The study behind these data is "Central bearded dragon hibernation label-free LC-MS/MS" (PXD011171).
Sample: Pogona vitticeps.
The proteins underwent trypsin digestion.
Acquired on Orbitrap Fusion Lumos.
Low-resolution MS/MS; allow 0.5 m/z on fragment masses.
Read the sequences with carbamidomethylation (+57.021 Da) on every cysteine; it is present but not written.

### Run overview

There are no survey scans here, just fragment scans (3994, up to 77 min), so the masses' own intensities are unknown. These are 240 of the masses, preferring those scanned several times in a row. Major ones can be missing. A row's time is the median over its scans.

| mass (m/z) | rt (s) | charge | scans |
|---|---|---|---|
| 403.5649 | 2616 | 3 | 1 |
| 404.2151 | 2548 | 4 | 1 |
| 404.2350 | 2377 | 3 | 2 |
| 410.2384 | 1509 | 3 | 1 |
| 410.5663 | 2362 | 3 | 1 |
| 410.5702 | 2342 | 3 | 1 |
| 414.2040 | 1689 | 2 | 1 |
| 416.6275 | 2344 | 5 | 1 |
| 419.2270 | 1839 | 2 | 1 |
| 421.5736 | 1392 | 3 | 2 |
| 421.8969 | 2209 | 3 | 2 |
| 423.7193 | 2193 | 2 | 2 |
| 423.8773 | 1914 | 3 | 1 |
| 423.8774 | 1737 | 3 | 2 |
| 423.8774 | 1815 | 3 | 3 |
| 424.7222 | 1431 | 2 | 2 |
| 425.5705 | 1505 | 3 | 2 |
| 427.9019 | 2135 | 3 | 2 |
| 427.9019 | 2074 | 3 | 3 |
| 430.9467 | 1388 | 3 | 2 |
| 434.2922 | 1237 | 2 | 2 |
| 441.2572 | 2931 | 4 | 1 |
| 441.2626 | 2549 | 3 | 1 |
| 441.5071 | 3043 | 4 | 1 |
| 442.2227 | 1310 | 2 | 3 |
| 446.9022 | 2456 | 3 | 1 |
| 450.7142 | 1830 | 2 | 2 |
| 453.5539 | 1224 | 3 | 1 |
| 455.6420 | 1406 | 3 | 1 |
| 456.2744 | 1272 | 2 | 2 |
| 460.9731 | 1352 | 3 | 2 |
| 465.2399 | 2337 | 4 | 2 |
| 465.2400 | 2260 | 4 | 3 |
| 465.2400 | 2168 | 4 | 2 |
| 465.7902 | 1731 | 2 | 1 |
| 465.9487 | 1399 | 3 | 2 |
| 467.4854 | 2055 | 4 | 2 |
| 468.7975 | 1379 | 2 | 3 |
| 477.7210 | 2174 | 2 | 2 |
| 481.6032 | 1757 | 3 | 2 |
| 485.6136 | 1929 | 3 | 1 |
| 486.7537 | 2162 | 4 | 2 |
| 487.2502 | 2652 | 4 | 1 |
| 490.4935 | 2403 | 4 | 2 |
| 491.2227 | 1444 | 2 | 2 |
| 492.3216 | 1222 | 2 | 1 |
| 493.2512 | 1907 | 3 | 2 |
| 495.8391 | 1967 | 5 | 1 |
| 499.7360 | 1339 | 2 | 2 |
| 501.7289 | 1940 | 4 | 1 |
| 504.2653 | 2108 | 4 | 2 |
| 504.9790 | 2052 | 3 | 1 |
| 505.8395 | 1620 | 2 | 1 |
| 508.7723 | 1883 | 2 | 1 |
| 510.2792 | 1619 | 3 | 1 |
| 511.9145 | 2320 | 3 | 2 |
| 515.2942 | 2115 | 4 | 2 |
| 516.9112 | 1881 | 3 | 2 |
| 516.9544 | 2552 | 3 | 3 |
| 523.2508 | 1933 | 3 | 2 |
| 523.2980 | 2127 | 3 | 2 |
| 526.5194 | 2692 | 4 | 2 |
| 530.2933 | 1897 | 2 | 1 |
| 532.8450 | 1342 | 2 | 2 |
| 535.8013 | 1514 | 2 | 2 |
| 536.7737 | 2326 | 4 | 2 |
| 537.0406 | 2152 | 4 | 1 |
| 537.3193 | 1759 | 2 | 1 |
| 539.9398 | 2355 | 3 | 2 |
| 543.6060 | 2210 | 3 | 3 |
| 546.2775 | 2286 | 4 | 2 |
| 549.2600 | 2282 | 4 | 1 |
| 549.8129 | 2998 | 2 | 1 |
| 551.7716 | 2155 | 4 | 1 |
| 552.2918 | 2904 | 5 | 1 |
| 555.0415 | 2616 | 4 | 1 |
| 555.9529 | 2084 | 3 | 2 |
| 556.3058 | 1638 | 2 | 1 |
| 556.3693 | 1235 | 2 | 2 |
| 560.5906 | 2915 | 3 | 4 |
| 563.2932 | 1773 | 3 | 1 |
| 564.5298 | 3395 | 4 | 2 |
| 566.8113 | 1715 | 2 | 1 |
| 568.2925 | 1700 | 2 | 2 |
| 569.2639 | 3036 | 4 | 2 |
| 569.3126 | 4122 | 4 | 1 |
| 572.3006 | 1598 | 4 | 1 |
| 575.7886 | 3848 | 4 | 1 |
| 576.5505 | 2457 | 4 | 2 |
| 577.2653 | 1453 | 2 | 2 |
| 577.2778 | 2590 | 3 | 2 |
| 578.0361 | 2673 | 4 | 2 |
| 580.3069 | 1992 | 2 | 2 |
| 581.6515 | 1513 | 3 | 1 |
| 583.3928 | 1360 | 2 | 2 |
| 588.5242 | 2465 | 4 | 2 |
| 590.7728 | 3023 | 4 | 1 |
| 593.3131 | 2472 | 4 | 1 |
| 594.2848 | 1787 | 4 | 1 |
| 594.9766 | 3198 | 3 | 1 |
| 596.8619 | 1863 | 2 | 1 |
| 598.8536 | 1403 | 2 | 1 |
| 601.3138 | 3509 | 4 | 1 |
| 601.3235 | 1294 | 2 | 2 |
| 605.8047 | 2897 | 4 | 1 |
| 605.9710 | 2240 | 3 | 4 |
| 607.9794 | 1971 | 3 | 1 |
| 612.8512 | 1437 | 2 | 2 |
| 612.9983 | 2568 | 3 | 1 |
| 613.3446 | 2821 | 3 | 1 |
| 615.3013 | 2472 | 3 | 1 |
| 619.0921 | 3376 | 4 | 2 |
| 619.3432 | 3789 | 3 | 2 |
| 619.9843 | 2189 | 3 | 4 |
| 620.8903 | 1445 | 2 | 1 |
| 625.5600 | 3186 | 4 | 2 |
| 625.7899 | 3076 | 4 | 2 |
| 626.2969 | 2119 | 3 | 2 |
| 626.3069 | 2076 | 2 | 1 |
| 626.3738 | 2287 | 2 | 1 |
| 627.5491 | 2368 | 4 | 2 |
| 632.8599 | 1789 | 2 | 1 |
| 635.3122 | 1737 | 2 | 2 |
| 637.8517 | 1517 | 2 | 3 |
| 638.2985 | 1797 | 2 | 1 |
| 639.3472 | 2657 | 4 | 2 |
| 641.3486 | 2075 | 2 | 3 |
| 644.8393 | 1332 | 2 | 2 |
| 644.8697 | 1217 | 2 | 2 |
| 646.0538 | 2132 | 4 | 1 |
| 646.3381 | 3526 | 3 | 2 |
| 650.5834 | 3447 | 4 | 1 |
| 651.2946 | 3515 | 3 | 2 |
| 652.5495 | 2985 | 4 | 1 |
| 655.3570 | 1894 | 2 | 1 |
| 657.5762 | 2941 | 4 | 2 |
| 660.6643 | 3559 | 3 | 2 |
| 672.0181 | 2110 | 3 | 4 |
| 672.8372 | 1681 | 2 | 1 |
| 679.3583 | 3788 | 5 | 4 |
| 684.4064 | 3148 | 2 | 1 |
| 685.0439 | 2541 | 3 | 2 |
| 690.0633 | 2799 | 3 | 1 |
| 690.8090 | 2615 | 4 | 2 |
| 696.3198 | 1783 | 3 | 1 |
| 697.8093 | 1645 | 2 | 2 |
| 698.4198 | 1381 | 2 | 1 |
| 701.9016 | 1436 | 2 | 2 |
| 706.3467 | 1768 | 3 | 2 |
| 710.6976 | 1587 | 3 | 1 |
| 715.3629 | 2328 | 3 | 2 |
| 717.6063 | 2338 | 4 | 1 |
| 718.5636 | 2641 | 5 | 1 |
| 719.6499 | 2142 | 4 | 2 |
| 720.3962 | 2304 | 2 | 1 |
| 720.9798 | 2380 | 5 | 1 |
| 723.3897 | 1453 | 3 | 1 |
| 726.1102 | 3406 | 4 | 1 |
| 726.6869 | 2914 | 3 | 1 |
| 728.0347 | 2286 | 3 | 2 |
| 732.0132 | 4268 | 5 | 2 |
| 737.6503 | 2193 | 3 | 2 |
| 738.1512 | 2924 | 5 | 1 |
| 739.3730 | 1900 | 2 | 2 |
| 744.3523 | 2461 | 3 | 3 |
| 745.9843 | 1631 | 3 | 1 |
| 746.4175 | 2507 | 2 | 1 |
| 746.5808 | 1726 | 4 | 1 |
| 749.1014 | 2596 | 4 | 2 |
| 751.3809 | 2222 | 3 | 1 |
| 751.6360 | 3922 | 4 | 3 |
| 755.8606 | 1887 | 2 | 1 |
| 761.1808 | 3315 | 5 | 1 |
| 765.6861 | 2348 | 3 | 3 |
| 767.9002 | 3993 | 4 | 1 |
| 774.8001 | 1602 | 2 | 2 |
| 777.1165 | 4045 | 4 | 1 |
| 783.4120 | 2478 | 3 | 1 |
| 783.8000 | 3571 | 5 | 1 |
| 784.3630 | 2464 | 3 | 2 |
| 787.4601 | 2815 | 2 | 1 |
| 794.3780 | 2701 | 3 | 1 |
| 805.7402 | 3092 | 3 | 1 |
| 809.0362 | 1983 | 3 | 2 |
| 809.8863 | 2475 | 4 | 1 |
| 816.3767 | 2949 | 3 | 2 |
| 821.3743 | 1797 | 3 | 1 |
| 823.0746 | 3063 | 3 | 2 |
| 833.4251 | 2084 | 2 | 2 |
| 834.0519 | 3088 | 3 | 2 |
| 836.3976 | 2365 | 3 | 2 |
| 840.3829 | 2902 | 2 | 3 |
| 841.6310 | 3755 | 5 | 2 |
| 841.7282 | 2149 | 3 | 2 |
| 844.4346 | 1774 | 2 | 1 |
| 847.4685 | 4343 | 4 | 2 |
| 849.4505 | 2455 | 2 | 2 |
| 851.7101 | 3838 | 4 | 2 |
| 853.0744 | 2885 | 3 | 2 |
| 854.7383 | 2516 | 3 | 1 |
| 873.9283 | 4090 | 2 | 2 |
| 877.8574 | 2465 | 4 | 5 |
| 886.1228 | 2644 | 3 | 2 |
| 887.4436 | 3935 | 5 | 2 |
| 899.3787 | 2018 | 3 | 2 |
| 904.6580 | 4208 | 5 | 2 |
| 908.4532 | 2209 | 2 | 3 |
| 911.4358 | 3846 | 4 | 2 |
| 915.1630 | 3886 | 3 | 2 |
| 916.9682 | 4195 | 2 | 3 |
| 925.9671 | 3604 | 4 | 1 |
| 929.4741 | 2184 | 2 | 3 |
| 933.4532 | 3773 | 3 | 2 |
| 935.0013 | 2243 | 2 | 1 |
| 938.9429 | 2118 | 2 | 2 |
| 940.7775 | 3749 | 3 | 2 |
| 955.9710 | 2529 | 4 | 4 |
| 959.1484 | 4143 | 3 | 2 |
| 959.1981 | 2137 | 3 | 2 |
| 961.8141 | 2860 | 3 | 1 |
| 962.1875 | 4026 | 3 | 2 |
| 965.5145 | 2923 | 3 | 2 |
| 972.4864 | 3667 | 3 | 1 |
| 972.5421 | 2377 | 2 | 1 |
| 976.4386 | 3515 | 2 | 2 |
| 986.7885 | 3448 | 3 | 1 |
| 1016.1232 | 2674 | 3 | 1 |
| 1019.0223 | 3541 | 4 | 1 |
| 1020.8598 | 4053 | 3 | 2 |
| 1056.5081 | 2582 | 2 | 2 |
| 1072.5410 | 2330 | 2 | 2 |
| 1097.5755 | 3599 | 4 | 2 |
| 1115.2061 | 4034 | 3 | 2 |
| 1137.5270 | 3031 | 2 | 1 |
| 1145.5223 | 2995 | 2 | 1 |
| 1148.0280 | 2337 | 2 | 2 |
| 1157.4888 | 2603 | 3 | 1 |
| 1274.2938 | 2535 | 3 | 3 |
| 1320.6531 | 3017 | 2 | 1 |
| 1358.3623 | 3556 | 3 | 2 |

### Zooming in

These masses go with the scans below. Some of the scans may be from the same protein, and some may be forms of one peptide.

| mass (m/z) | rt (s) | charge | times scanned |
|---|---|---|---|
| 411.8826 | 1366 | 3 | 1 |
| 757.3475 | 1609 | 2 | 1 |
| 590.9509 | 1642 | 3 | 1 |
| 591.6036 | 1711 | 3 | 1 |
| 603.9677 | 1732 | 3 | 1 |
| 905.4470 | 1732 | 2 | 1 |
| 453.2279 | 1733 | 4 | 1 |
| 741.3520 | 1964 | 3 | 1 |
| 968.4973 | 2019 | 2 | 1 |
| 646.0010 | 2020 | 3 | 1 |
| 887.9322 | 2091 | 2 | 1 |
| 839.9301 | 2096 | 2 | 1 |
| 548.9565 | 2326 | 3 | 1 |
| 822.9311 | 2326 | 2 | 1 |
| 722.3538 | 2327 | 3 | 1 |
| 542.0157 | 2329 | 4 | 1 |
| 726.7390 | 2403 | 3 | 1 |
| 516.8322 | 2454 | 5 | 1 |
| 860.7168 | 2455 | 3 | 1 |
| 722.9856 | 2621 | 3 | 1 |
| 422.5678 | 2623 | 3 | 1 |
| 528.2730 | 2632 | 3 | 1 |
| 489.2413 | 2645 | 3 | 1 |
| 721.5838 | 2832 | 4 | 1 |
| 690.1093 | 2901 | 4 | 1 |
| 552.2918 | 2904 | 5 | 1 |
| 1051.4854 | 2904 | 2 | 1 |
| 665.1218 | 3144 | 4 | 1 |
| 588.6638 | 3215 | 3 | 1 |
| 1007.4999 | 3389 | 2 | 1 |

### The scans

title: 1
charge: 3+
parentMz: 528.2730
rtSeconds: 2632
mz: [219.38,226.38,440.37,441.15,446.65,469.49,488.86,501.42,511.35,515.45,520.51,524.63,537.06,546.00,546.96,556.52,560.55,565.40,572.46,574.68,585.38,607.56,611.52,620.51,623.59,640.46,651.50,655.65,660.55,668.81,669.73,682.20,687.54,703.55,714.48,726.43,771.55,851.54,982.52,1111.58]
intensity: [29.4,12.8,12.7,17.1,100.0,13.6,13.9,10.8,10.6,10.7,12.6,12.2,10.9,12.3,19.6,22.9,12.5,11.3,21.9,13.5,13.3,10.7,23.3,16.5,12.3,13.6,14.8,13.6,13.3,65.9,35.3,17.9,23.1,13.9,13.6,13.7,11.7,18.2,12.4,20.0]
Peak annotations: 446.65 y12+++, 556.52 y10++, 560.55 y5, 620.51 y11++, 668.81 y12++, 851.54 y8, 982.52 y9, 1111.58 y10
Interpretation: FVPQEMGPHTVNVK
Probability correct: 0.99
Alternative assignments: none close

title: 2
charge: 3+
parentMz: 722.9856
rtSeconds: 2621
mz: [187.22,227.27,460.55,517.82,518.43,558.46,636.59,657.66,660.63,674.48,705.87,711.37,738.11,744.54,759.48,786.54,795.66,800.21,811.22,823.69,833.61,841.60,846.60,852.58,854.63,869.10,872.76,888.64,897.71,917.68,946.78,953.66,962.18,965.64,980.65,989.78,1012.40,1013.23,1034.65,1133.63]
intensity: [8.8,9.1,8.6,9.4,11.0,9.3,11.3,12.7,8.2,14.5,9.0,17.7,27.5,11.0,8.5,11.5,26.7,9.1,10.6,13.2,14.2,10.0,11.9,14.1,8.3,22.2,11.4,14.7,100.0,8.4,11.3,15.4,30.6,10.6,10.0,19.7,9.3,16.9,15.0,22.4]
Peak annotations: 636.59 y5, 674.48 b17+++, 738.11 y12++, 786.54 y13-H2O++, 795.66 y13++, 852.58 y7, 869.10 y14++, 897.71 y15++, 962.18 y16++, 980.65 y8, 1012.40 y17++
Interpretation: [+42.0106]-TTEGFDCSSCKESLYGRK
Probability correct: 0.99
Alternative assignments: none close

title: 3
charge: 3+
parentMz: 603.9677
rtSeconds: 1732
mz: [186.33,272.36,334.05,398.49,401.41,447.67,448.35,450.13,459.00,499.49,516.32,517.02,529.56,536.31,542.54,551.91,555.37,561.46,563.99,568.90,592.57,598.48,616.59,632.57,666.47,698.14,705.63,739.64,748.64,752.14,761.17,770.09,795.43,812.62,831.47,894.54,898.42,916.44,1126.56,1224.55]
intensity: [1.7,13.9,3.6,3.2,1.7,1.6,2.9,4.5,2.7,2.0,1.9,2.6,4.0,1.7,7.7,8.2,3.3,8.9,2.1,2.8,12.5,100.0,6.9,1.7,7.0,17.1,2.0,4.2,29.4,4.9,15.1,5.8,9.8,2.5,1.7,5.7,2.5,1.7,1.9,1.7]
Peak annotations: 272.36 y2, 334.05 y5++, 459.00 b8++, 529.56 y4, 551.91 y9++, 563.99 b10-H2O++, 616.59 y10++, 666.47 y5, 698.14 y11++, 739.64 y12-H2O++, 748.64 y12++, 761.17 b13-H2O++, 770.09 b13++, 795.43 y6, 812.62 y13++, 894.54 y7, 898.42 b8-H2O, 916.44 b8
Interpretation: EGKTYEAHVEHKEPR
Probability correct: 0.99
Alternative assignments: none close

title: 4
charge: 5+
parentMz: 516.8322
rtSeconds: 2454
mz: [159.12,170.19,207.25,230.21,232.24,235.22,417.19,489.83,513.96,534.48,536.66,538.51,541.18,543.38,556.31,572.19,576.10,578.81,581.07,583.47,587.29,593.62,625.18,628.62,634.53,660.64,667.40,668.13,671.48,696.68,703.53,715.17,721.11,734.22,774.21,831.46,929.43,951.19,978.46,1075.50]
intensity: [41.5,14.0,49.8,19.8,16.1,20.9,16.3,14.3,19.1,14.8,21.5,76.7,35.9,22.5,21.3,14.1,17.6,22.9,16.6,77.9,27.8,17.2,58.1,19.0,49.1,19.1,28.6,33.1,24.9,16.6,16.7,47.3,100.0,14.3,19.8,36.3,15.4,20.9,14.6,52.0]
Peak annotations: 159.12 Imm-W, 207.25 a2, 235.22 b2, 489.83 y8++, 538.51 y9++, 556.31 y5, 581.07 y15+++ or b4, 625.18 b10++, 634.53 y16+++, 667.40 y17+++, 671.48 y6, 721.11 y18+++, 774.21 y13++, 831.46 y7, 951.19 y16++, 978.46 y8, 1075.50 y9
Interpretation: YAWCVCGHSQKQPFCDGSHKK
Probability correct: 0.99
Alternative assignments: none close

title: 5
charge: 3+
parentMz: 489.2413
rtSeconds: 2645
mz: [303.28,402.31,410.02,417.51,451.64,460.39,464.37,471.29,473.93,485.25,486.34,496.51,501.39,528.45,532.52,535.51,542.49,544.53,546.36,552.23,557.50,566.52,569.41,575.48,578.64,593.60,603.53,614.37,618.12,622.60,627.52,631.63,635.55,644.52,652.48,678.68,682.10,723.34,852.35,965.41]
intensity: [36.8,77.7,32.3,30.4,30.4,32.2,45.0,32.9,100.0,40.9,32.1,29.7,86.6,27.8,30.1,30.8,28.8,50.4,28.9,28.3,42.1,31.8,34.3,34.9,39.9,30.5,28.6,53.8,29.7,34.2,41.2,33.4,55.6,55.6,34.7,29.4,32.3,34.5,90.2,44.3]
Peak annotations: 303.28 y3, 402.31 y4, 501.39 y5, 614.37 y6, 618.12 b11++, 723.34 b6, 852.35 b7, 965.41 b8
Interpretation: HYYDGSEIVVAGR
Probability correct: 0.99
Alternative assignments: none close

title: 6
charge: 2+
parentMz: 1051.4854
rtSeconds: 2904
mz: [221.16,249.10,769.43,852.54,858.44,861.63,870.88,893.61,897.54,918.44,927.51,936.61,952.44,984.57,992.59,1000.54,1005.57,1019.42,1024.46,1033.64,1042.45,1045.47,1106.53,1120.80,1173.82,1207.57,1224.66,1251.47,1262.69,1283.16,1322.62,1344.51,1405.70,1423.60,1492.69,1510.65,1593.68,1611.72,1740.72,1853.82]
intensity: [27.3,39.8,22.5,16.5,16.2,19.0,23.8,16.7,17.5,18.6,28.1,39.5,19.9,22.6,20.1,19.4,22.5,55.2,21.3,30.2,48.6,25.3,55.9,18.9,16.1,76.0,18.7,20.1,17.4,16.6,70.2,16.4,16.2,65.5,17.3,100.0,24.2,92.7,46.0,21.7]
Peak annotations: 221.16 a2, 249.10 b2, 870.88 y15++, 918.44 y16-H2O++, 927.51 y16++, 1019.42 y8, 1042.45 precursor-H2O++, 1106.53 y9, 1207.57 y10, 1322.62 y11, 1405.70 y12-H2O, 1423.60 y12, 1492.69 y13-H2O, 1510.65 y13, 1593.68 y14-H2O, 1611.72 y14, 1740.72 y15, 1853.82 y16
Interpretation: TFLETSTDTSGTNEWEKR
Probability correct: 0.99
Alternative assignments: none close

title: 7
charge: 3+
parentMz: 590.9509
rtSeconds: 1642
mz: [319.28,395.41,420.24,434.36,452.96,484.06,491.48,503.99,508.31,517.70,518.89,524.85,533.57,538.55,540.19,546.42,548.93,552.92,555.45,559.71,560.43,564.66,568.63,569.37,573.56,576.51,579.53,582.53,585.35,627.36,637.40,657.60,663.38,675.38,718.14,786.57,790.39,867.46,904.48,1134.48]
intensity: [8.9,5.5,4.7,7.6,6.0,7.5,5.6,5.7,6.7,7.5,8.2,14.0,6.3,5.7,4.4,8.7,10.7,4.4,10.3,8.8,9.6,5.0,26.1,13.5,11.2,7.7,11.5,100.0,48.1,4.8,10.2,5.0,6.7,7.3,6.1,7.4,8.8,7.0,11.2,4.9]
Peak annotations: 319.28 b5++, 434.36 b7++, 452.96 y7++, 491.48 b8++, 508.31 b4, 546.42 y4, 548.93 b9++, 585.35 precursor-H2O+++, 637.40 b5, 675.38 y5, 790.39 y6, 867.46 b7, 904.48 y7, 1134.48 y9
Interpretation: TRHLETENDEENRK
Probability correct: 0.99
Alternative assignments: none close

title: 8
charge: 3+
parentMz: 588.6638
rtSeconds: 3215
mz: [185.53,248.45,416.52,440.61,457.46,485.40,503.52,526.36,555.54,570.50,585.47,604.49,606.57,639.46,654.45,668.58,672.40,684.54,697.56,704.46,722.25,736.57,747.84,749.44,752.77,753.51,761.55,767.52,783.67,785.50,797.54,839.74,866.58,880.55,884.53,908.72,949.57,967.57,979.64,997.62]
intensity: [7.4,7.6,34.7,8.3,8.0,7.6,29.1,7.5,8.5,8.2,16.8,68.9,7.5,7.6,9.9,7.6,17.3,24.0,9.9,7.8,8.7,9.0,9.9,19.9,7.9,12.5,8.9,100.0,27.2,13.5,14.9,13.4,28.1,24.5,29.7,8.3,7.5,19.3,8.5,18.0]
Peak annotations: 248.45 y2, 416.52 y4, 440.61 b4 or y8++, 485.40 y5-H2O, 503.52 y5, 555.54 b5, 604.49 y6, 684.54 b6, 749.44 y7-H2O, 767.52 y7, 797.54 b7, 866.58 b8-H2O, 880.55 y8, 884.53 b8, 949.57 y9-H2O, 967.57 y9, 979.64 b9-H2O, 997.62 b9
Interpretation: VLKVDELSLYTSPATK
Probability correct: 0.99
Alternative assignments: none close

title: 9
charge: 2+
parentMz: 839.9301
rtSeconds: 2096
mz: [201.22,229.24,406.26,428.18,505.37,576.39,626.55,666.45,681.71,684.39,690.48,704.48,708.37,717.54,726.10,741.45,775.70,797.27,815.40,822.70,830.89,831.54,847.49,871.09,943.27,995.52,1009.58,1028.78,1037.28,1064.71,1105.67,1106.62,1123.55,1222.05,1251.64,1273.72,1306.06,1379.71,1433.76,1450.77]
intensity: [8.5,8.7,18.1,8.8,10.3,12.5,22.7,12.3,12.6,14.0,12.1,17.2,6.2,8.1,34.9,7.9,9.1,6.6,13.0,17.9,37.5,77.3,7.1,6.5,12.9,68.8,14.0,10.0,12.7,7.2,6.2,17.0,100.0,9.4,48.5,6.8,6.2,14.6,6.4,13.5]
Peak annotations: 201.22 a2, 229.24 b2, 406.26 y4, 428.18 b4, 505.37 y5, 576.39 y6, 626.55 y11++, 666.45 b6-H2O, 684.39 b6, 690.48 y12++, 704.48 y7, 726.10 y13++, 775.70 y14++, 815.40 y8-NH3, 830.89 precursor-H2O++, 847.49 b7, 995.52 y9, 1105.67 y10-H2O, 1106.62 y10-NH3, 1123.55 y10, 1251.64 y11, 1273.72 b11, 1379.71 y12, 1433.76 y13-NH3, 1450.77 y13
Interpretation: EVAQKQYQQAVSSGR
Probability correct: 0.99
Alternative assignments: none close

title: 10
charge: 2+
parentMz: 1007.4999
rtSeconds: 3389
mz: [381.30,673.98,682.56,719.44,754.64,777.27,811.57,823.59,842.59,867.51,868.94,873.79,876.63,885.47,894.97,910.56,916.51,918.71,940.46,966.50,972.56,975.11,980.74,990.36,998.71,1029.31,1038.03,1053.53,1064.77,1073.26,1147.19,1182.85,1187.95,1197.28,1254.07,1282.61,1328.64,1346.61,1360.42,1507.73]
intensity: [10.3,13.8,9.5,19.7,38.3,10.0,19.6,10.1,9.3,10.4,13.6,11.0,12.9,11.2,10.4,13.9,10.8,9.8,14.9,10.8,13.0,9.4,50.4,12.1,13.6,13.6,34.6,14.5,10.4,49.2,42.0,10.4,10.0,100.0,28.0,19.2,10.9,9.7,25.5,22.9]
Peak annotations: 682.56 y6, 754.64 y13++, 867.51 y15-H2O++, 876.63 y15++, 940.46 y8, 998.71 precursor-H2O++, 1053.53 y9, 1282.61 y11, 1507.73 y13
Interpretation: YVEDPQTQLEEGISHLR
Probability correct: 0.90
Alternative assignments: none close

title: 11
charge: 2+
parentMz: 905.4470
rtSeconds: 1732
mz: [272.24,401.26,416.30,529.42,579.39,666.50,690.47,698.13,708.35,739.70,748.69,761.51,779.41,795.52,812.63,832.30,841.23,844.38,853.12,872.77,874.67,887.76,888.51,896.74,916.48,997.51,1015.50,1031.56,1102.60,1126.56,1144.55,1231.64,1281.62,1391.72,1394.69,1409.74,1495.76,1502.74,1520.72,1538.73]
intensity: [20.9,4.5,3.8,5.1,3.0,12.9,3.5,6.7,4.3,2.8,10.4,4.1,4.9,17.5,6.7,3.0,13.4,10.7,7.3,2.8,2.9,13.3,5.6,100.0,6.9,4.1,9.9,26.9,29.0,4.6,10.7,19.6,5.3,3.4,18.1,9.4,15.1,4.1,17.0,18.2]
Same neutral mass as scan 3, at another charge and at about the same time. Recurring here: scan 3's b8, y2, y4, y5, y6, y11++, y12++ and y13++.
Peak annotations: 272.24 y2, 401.26 y3, 416.30 b4, 529.42 y4, 579.39 b5, 666.50 y5, 690.47 b6-H2O, 698.13 y11++, 708.35 b6, 748.69 y12++, 779.41 b7, 795.52 y6, 812.63 y13++, 841.23 y14++, 888.51 a8, 896.74 precursor-H2O++, 916.48 b8, 997.51 b9-H2O, 1015.50 b9, 1031.56 y8, 1102.60 y9, 1126.56 b10-H2O, 1144.55 b10, 1231.64 y10, 1281.62 b11, 1391.72 b12-H2O, 1394.69 y11, 1409.74 b12, 1495.76 y12, 1520.72 b13-H2O, 1538.73 b13
Interpretation: EGKTYEAHVEHKEPR
Probability correct: 0.99
Alternative assignments: none close

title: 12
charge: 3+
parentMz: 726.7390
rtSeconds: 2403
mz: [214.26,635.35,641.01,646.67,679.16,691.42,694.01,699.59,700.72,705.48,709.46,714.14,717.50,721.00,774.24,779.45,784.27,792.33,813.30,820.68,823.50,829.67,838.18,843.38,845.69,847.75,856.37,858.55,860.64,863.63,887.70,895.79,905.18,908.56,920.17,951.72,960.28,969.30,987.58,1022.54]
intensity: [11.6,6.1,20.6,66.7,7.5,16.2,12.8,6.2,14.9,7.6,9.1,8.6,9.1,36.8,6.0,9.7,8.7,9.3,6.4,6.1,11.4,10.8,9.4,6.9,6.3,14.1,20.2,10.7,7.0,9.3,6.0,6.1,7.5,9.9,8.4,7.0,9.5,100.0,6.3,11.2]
Peak annotations: 214.26 a2, 646.67 y16+++, 679.16 y11++, 705.48 b6-H2O, 721.00 precursor-H2O+++, 792.33 y13++, 856.37 y14++, 858.55 y7, 969.30 y16++, 987.58 y8
Interpretation: QLPQQQVQLQEAQVRKEK
Probability correct: 0.99
Alternative assignments: none close

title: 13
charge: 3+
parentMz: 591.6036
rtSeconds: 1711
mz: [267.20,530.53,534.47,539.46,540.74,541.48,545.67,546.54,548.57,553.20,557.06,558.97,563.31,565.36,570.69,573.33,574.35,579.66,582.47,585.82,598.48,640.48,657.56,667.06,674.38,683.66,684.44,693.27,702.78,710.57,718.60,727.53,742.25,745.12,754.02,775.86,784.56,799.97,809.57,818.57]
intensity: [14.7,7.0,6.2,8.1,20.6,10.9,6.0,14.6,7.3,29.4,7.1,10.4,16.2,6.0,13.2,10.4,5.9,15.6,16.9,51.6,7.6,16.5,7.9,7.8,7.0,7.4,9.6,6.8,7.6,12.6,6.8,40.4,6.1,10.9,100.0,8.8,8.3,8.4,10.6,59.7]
Peak annotations: 267.20 b2, 540.74 y9++, 585.82 precursor-H2O+++, 667.06 y11++, 693.27 b6, 710.57 y12++, 754.02 y13++, 799.97 b14++, 809.57 y14-H2O++, 818.57 y14++
Interpretation: HESSHDTASYPRTER
Probability correct: 0.99
Alternative assignments: none close

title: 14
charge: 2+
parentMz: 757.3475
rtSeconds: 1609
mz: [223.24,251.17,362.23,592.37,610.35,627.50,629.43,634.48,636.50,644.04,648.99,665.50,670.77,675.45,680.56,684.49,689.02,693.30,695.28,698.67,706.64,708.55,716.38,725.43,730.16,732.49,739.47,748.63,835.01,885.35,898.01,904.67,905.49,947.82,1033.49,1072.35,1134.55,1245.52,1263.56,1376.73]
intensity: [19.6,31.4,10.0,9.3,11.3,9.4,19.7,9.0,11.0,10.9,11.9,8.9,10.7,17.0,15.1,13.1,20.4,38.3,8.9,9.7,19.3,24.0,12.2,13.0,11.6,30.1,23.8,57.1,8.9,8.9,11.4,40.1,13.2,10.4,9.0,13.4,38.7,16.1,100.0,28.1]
Relative to scan 7, this peptide measures about 257.15 Da lighter. The peaks in common include scan 7's y5, y7 and y9. Shifted by that mass: scan 7's b4 to 251.17 (b2 here), b7 to 610.35 (b5 here).
Peak annotations: 223.24 a2, 251.17 b2, 362.23 b3-H2O, 592.37 b5-H2O, 610.35 b5, 675.45 y5, 684.49 b11++, 689.02 y11++, 748.63 precursor-H2O++, 904.67 y7, 905.49 y7 isotope, 1033.49 y8, 1134.55 y9, 1245.52 y10-H2O, 1263.56 y10, 1376.73 y11
Interpretation: HLETENDEENRK
Probability correct: 0.99
Alternative assignments: none close

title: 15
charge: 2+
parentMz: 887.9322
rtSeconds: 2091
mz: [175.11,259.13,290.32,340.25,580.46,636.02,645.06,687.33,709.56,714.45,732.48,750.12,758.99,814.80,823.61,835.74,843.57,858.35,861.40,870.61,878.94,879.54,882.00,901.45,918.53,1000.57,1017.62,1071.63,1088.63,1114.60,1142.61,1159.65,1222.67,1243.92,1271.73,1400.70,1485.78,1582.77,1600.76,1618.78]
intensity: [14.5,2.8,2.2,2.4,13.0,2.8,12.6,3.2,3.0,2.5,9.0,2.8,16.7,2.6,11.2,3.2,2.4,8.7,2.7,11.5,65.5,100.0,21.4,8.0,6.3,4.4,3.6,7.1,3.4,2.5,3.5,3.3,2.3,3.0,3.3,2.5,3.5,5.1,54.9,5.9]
Peak annotations: 175.11 y1, 259.13 b2, 290.32 y2, 340.25 b3-H2O, 580.46 y11++, 636.02 y12-H2O++, 645.06 y12++, 687.33 b6, 709.56 y13++, 714.45 y6-H2O, 732.48 y6, 750.12 y14-H2O++, 758.99 y14++, 823.61 y15++, 843.57 y7-H2O, 861.40 y7, 878.94 precursor-H2O++, 901.45 y8-NH3, 918.53 y8, 1000.57 y9-NH3, 1017.62 y9, 1071.63 y10-NH3, 1088.63 y10, 1142.61 y11-NH3, 1159.65 y11, 1271.73 y12-NH3, 1400.70 y13-NH3, 1485.78 b14, 1582.77 b15-H2O, 1600.76 b15
Interpretation: EEVEEAAVGESAKRDR
Probability correct: 0.99
Alternative assignments: none close

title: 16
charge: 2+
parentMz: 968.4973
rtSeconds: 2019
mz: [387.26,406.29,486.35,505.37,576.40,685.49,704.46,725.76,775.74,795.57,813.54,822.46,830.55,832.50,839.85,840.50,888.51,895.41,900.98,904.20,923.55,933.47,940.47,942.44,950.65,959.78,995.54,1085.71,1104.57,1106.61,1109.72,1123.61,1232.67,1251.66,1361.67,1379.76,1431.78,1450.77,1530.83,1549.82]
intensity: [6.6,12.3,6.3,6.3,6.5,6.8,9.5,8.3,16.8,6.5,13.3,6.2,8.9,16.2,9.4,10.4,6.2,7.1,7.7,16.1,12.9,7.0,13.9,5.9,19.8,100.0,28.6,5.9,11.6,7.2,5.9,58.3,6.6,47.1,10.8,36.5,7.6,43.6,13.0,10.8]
Compared with scan 9, this peptide measures about 257.13 Da heavier. Recurring here: that scan's y7, y9, y10, y11, y12, y13, y13++ and y14++. Shifted by that mass: scan 9's b2 to 486.35 (b4 here), b4 to 685.49 (b6 here), b7 to 1104.57 (b9 here), b11 to 1530.83 (b13 here).
Peak annotations: 387.26 b3, 406.29 y4, 486.35 b4, 505.37 y5, 576.40 y6, 685.49 b6, 704.46 y7, 725.76 y13++, 775.74 y14++, 795.57 b7-H2O, 813.54 b7, 832.50 y8, 839.85 y15++, 904.20 y16++, 923.55 b8-H2O, 959.78 precursor-H2O++, 995.54 y9, 1104.57 b9, 1106.61 y10-NH3, 1123.61 y10, 1232.67 b10, 1251.66 y11, 1361.67 y12-H2O, 1379.76 y12, 1431.78 b12, 1450.77 y13, 1530.83 b13, 1549.82 y14
Interpretation: EKEVAQKQYQQAVSSGR
Probability correct: 0.99
Alternative assignments: none close

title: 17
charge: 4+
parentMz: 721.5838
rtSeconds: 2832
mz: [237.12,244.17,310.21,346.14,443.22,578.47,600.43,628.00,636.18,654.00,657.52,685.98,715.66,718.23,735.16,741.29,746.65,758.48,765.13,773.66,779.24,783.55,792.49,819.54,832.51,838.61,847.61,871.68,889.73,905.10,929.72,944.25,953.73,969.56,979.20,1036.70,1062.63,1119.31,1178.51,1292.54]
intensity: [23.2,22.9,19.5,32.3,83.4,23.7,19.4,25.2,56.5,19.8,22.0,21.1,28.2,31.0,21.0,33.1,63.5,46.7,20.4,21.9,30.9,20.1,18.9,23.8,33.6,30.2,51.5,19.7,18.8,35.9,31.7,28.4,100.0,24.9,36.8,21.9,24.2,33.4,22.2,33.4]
Peak annotations: 244.17 y2, 636.18 y16+++, 654.00 y11++, 718.23 y12++, 746.65 y19+++, 832.51 y7, 847.61 y14++, 905.10 y15++, 953.73 y16++, 1062.63 y9, 1119.31 y19++
Interpretation: VSVCAEAFNPDEEEEDTEPRVVHPK
Probability correct: 0.90
Alternative assignments: none close

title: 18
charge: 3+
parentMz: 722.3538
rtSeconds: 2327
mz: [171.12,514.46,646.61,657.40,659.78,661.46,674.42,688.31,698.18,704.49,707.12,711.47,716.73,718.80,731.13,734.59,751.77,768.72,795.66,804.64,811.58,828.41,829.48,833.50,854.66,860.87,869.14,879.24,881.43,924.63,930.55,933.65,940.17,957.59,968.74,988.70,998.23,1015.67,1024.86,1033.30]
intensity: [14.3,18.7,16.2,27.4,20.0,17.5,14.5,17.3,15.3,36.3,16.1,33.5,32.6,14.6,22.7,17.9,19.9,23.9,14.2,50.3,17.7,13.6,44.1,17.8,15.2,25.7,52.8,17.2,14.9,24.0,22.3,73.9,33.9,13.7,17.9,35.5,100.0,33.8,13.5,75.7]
Peak annotations: 171.12 b2, 659.78 b12-H2O++ or y18-H2O+++, 661.46 y6, 704.49 y13++, 716.73 precursor-H2O+++, 768.72 y14++, 804.64 y15++, 829.48 y8, 869.14 y16++, 924.63 y17-H2O++, 933.65 y17++, 957.59 y9, 998.23 y18++, 1033.30 y19++
Interpretation: VAEEEAEDFSTKPAPAKMSK
Probability correct: 0.99
Alternative assignments: none close

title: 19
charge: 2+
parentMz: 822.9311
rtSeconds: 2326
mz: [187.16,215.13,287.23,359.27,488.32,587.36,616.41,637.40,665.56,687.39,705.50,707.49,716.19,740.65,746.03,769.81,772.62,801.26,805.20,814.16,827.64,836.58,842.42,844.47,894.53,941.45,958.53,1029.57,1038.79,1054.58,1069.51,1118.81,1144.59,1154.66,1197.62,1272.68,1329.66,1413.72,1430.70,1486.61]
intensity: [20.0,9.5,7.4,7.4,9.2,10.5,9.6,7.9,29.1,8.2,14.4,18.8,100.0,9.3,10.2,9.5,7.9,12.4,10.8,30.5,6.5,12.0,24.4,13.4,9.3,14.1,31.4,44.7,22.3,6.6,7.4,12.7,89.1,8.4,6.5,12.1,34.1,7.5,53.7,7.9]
Peak annotations: 187.16 a2, 215.13 b2, 359.27 y3, 488.32 y4, 587.36 y5, 616.41 b6, 665.56 y12++, 687.39 b7, 716.19 y13++, 772.62 y14++, 814.16 precursor-H2O++, 827.64 y7-NH3, 844.47 y7, 941.45 y8-NH3, 958.53 y8, 1029.57 y9, 1144.59 y10, 1272.68 y11, 1329.66 y12, 1413.72 y13-NH3, 1430.70 y13
Interpretation: TITGKDANQEVEIAR
Probability correct: 0.99
Alternative assignments: none close

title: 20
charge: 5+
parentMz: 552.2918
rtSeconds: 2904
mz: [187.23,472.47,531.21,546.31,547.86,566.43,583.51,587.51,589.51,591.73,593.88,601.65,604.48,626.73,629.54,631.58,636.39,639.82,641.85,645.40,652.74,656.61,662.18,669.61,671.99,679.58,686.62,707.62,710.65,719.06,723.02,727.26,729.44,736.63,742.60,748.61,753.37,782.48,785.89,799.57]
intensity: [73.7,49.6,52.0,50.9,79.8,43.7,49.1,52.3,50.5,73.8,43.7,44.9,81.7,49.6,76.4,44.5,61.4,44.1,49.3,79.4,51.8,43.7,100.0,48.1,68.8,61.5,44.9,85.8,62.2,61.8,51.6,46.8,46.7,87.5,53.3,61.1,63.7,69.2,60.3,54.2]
Peak annotations: 187.23 a2, 645.40 y6, 662.18 y12++, 719.06 y13++, 782.48 y7
Interpretation: TLSSKVEDLSTCNDLIAKHGTALQR
Probability correct: 0.90
Alternative assignments: none close

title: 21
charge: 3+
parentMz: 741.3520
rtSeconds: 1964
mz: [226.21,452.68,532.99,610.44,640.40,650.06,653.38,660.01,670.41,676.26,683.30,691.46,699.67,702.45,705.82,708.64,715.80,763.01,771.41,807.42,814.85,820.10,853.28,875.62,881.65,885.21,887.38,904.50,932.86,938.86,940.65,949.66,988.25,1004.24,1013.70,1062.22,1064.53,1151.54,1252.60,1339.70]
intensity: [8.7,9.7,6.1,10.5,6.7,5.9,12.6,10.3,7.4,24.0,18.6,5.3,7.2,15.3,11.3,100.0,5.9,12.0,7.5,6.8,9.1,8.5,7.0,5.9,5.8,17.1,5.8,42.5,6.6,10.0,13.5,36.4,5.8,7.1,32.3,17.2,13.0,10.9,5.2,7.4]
Peak annotations: 452.68 y8++, 532.99 y9++, 660.01 b12++, 676.26 y18+++, 708.64 b13++ or y19+++, 763.01 y14++, 807.42 y7, 885.21 y16++, 887.38 y8-NH3, 904.50 y8, 940.65 y17-H2O++, 949.66 y17++, 988.25 b18++, 1013.70 y18++, 1062.22 y19++, 1064.53 y9, 1151.54 y10, 1252.60 y11, 1339.70 y12
Interpretation: VPKEEDGKSTSCPTCQGLTK
Probability correct: 0.99
Alternative assignments: none close

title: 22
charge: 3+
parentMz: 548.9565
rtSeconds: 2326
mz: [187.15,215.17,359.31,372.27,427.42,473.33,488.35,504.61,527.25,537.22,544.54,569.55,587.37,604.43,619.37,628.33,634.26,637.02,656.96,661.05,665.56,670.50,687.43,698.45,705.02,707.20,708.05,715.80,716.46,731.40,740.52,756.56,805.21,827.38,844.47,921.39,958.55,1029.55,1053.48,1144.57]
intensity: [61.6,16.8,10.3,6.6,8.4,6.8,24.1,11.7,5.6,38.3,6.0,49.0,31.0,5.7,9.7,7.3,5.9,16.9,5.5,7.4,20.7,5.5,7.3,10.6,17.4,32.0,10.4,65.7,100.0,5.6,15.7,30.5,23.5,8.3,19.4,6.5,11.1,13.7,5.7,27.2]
Same neutral mass as scan 19, in a different charge state and at about the same time. The peaks in common include scan 19's y4, y5, y7, y8, y9, y10, y12++ and y13++.
Peak annotations: 187.15 a2, 215.17 b2, 359.31 y3, 473.33 a5, 488.35 y4, 587.37 y5, 637.02 y11++, 665.56 y12++, 687.43 b7, 698.45 y6-H2O, 715.80 y13++, 716.46 y6, 844.47 y7, 958.55 y8, 1029.55 y9, 1144.57 y10
Interpretation: TITGKDANQEVEIAR
Probability correct: 0.99
Alternative assignments: none close

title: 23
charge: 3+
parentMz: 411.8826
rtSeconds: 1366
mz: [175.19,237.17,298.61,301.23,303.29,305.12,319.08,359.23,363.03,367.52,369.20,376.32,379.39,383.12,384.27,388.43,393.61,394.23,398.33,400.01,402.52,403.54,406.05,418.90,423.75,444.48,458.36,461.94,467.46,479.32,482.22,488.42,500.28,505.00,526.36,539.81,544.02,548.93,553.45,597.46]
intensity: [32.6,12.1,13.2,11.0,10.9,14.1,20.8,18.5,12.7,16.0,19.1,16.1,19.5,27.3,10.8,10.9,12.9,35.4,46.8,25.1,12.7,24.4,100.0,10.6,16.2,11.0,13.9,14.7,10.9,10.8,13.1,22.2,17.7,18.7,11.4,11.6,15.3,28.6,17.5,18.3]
Peak annotations: 301.23 y3, 398.33 y4, 406.05 precursor-H2O+++, 418.90 b8++, 467.46 b9++, 482.22 b5-H2O, 500.28 b5, 526.36 y5, 548.93 y11++, 597.46 y6
Interpretation: HSTSSHAKPPGK
Probability correct: 0.99
Alternative assignments: none close

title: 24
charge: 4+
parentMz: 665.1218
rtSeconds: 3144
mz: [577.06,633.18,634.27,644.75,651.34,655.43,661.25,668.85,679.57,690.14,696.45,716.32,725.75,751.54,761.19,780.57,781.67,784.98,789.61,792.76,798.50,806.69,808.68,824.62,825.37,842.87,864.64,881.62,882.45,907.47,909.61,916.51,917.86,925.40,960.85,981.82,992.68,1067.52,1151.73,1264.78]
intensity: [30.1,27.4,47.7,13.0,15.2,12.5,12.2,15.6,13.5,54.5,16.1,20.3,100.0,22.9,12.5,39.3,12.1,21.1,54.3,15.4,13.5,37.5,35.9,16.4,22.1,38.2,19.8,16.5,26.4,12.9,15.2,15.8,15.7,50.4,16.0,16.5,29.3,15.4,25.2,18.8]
Peak annotations: none
Interpretation: unassigned

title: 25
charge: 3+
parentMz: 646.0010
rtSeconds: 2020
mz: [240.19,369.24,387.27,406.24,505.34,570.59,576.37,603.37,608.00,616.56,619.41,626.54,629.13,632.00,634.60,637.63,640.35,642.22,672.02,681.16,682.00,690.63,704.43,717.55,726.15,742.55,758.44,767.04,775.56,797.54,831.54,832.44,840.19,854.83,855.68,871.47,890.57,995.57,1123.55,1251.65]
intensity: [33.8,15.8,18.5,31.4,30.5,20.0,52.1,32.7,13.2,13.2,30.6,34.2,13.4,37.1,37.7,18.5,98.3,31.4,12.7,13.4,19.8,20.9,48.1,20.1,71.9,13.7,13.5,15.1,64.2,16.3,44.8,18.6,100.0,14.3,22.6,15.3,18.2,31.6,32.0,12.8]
The same neutral mass as scan 16, in a different charge state and at about the same time. Shared peaks include scan 16's y6, y7, y9, y10, y11, y13++, y14++ and y15++.
Peak annotations: 240.19 b2-H2O, 369.24 b3-H2O or b9+++, 387.27 b3, 406.24 y4, 505.34 y5, 576.37 y6, 603.37 y16+++, 608.00 b10-H2O++, 626.54 y11++, 640.35 precursor-H2O+++, 672.02 b11-H2O++, 681.16 b11++, 690.63 y12++, 704.43 y7, 726.15 y13++, 775.56 y14++, 840.19 y15++, 995.57 y9, 1123.55 y10, 1251.65 y11
Interpretation: EKEVAQKQYQQAVSSGR
Probability correct: 0.99
Alternative assignments: none close

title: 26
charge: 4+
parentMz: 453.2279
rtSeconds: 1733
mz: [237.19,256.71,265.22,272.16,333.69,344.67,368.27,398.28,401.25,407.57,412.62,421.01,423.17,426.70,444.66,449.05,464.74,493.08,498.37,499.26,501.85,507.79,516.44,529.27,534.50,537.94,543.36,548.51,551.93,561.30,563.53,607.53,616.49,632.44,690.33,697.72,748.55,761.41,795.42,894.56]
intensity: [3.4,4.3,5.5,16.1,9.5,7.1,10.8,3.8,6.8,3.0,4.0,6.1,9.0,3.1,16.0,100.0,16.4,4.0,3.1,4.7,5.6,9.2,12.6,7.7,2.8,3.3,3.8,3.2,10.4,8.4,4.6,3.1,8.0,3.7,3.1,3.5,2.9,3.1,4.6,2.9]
Same neutral mass as scan 3, at another charge and at about the same time. The peaks in common include that scan's y2, y4, y6, y7, y9++, y10++ and y12++.
Peak annotations: 265.22 y4++, 272.16 y2, 368.27 y9+++, 401.25 y3, 449.05 precursor-H2O++++, 516.44 y8++, 529.27 y4, 551.93 y9++, 561.30 b5-H2O or y14+++, 616.49 y10++, 690.33 b6-H2O, 748.55 y12++, 795.42 y6, 894.56 y7
Interpretation: EGKTYEAHVEHKEPR
Probability correct: 0.99
Alternative assignments: none close

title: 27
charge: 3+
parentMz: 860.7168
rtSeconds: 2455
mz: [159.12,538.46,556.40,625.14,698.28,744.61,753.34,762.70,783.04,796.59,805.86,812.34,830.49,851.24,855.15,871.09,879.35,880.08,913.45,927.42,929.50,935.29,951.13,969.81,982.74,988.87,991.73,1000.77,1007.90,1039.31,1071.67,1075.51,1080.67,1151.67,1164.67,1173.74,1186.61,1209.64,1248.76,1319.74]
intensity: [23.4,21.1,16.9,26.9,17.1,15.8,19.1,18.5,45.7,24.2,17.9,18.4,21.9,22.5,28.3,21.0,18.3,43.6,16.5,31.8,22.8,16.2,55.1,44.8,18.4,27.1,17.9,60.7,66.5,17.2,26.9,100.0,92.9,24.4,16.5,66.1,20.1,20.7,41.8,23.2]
Same neutral mass as scan 4, at another charge and at about the same time. The peaks in common include that scan's b10++, y5, y9 and y16++.
Peak annotations: 159.12 Imm-W, 538.46 y9++ or y5-H2O, 556.40 y5, 625.14 b10++, 744.61 b12-H2O++, 753.34 b12++, 783.04 y19+++, 812.34 a6 or b20+++, 871.09 y15++, 879.35 b7-H2O, 951.13 y16++, 1000.77 y17++, 1071.67 y18-H2O++, 1075.51 y9, 1080.67 y18++, 1164.67 y19-H2O++, 1173.74 y19++, 1186.61 y10-NH3
Interpretation: YAWCVCGHSQKQPFCDGSHKK
Probability correct: 0.90
Alternative assignments: none close

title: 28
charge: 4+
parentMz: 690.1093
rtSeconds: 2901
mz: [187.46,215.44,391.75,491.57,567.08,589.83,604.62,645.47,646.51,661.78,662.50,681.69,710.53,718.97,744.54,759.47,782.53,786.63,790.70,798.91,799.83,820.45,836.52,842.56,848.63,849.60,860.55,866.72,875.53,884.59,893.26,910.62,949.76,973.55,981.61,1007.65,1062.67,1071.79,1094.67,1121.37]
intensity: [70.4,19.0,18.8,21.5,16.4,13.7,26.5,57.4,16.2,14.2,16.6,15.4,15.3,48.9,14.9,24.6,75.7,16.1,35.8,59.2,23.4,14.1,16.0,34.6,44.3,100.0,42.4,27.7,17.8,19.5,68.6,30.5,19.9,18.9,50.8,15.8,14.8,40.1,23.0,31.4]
Peak annotations: 391.75 y7++, 491.57 y9++, 567.08 y15+++, 604.62 y11++, 645.47 y6, 646.51 y6 isotope, 661.78 b12++ or y12++, 782.53 y7, 790.70 y21+++, 798.91 y14++, 842.56 b8-H2O, 848.63 y23+++, 849.60 y15++, 860.55 b8, 893.26 y16++, 910.62 y8, 949.76 y17++, 973.55 b9, 981.61 y9, 1062.67 y19-H2O++, 1071.79 y19++, 1094.67 y10, 1121.37 y20++
Interpretation: TLSSKVEDLSTCNDLIAKHGTALQR
Probability correct: 0.99
Alternative assignments: none close

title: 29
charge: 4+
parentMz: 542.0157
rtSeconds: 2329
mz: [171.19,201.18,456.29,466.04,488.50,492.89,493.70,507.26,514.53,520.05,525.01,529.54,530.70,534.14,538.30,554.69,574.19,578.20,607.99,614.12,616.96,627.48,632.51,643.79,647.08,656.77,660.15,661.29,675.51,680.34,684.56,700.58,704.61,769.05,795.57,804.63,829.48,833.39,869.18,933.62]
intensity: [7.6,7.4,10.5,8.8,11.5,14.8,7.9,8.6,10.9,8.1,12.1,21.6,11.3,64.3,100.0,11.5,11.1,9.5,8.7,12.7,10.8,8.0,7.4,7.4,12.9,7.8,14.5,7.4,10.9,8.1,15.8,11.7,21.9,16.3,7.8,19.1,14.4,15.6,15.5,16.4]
The same neutral mass as scan 18, at another charge and at about the same time. Recurring here: scan 18's b2, y8, y13++, y14++, y15++, y16++ and y17++.
Peak annotations: 171.19 b2, 554.69 b10++, 647.08 y12++, 704.61 y13++, 769.05 y14++, 795.57 y15-H2O++, 804.63 y15++, 829.48 y8, 869.18 y16++, 933.62 y17++
Interpretation: VAEEEAEDFSTKPAPAKMSK
Probability correct: 0.99
Alternative assignments: none close

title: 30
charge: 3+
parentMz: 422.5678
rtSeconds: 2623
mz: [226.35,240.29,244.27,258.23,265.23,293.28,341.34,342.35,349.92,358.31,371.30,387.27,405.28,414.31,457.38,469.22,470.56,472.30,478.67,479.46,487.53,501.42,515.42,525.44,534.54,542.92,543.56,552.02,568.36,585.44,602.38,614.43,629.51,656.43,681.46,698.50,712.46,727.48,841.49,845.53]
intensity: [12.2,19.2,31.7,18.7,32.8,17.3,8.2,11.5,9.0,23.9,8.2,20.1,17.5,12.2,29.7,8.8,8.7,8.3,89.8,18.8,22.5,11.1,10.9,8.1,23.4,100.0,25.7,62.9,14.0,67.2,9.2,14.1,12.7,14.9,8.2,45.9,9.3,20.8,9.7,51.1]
Peak annotations: 244.27 y2, 265.23 a2, 293.28 b2 or y5++, 349.92 y6++, 358.31 y3, 405.28 b6++, 457.38 y4, 487.53 y8++, 542.92 y9-H2O++, 552.02 y9++, 568.36 b4, 585.44 y5, 681.46 b5, 698.50 y6, 845.53 y7
Interpretation: YEQFIKVNPK
Probability correct: 0.99
Alternative assignments: none close

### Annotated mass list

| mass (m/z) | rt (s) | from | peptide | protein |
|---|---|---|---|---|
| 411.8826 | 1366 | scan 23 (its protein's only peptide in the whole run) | HSTSSHAKPPGK | SPECC1 (rests on one peptide) |
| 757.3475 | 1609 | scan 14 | HLETENDEENRK | PALMD |
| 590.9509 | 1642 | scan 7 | TRHLETENDEENRK | PALMD |
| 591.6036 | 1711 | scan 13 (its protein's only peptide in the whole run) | HESSHDTASYPRTER | ANKS1A (rests on one peptide) |
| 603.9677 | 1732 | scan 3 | EGKTYEAHVEHKEPR | TRIM72 |
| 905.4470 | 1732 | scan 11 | EGKTYEAHVEHKEPR | TRIM72 |
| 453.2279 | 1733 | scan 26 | EGKTYEAHVEHKEPR | TRIM72 |
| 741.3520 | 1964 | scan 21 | VPKEEDGKSTSCPTCQGLTK | TRIM72 |
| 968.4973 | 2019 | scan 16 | EKEVAQKQYQQAVSSGR | Inter-alpha-trypsin inhibitor heavy chain H3 (A0ABM5FCM8) |
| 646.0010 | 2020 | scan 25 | EKEVAQKQYQQAVSSGR | Inter-alpha-trypsin inhibitor heavy chain H3 (A0ABM5FCM8) |
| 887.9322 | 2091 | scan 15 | EEVEEAAVGESAKRDR | SRL |
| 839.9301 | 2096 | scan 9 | EVAQKQYQQAVSSGR | Inter-alpha-trypsin inhibitor heavy chain H3 (A0ABM5FCM8) |
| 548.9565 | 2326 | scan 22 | TITGKDANQEVEIAR | PRKAR2A |
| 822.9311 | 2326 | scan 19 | TITGKDANQEVEIAR | PRKAR2A |
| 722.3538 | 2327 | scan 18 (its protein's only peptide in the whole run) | VAEEEAEDFSTKPAPAKMSK | PCNP (rests on one peptide) |
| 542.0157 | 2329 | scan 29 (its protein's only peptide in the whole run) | VAEEEAEDFSTKPAPAKMSK | PCNP (rests on one peptide) |
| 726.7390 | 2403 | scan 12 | QLPQQQVQLQEAQVRKEK | TRIM72 |
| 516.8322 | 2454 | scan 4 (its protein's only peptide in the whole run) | YAWCVCGHSQKQPFCDGSHKK | CISD3 (rests on one peptide) |
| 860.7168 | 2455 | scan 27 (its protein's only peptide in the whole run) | YAWCVCGHSQKQPFCDGSHKK | CISD3 (rests on one peptide) |
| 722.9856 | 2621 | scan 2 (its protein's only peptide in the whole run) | [+42.0106]-TTEGFDCSSCKESLYGRK | FHL3 (rests on one peptide) |
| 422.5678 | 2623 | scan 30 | YEQFIKVNPK | Inter-alpha-trypsin inhibitor heavy chain H3 (A0ABM5FCM8) |
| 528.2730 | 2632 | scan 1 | FVPQEMGPHTVNVK | FLNC |
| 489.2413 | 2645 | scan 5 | HYYDGSEIVVAGR | Inter-alpha-trypsin inhibitor heavy chain H3 (A0ABM5FCM8) |
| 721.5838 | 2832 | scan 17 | VSVCAEAFNPDEEEEDTEPRVVHPK | PRKAR2A |
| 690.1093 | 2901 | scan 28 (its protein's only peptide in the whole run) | TLSSKVEDLSTCNDLIAKHGTALQR | OSBP (rests on one peptide) |
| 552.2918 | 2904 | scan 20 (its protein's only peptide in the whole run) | TLSSKVEDLSTCNDLIAKHGTALQR | OSBP (rests on one peptide) |
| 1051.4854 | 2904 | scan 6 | TFLETSTDTSGTNEWEKR | EPB41L3 |
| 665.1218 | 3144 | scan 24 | no label | - |
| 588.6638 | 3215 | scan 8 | VLKVDELSLYTSPATK | APOO |
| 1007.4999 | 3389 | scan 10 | YVEDPQTQLEEGISHLR | APOO |

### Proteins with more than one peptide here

- Scans 3, 11, 12, 21 and 26: 3 peptides of Tripartite motif-containing protein 72 (TRIM72, A0A6J0UQD9). These scans cover residues 45-64, 135-152 and 390-404 of its 478 residues.
- Scans 5, 9, 16, 25 and 30: 4 peptides of Inter-alpha-trypsin inhibitor heavy chain H3 (LOC110080622, A0ABM5FCM8). These scans cover residues 107-123, 167-176 and 493-505 of its 895 residues.
- Scans 7 and 14: 2 peptides of Palmdelphin (PALMD, A0A6J0SIZ0). These scans cover residues 163-176 of its 560 residues.
- Scans 8 and 10: 2 peptides of MICOS complex subunit (APOO, A0A6J0TCS8). These scans cover residues 55-70 and 73-89 of its 234 residues.
- Scans 17, 19 and 22: 2 peptides of cAMP-dependent protein kinase type II-alpha regulatory subunit (PRKAR2A, A0ABM5FJ26). These scans cover residues 109-133 and 325-339 of its 414 residues.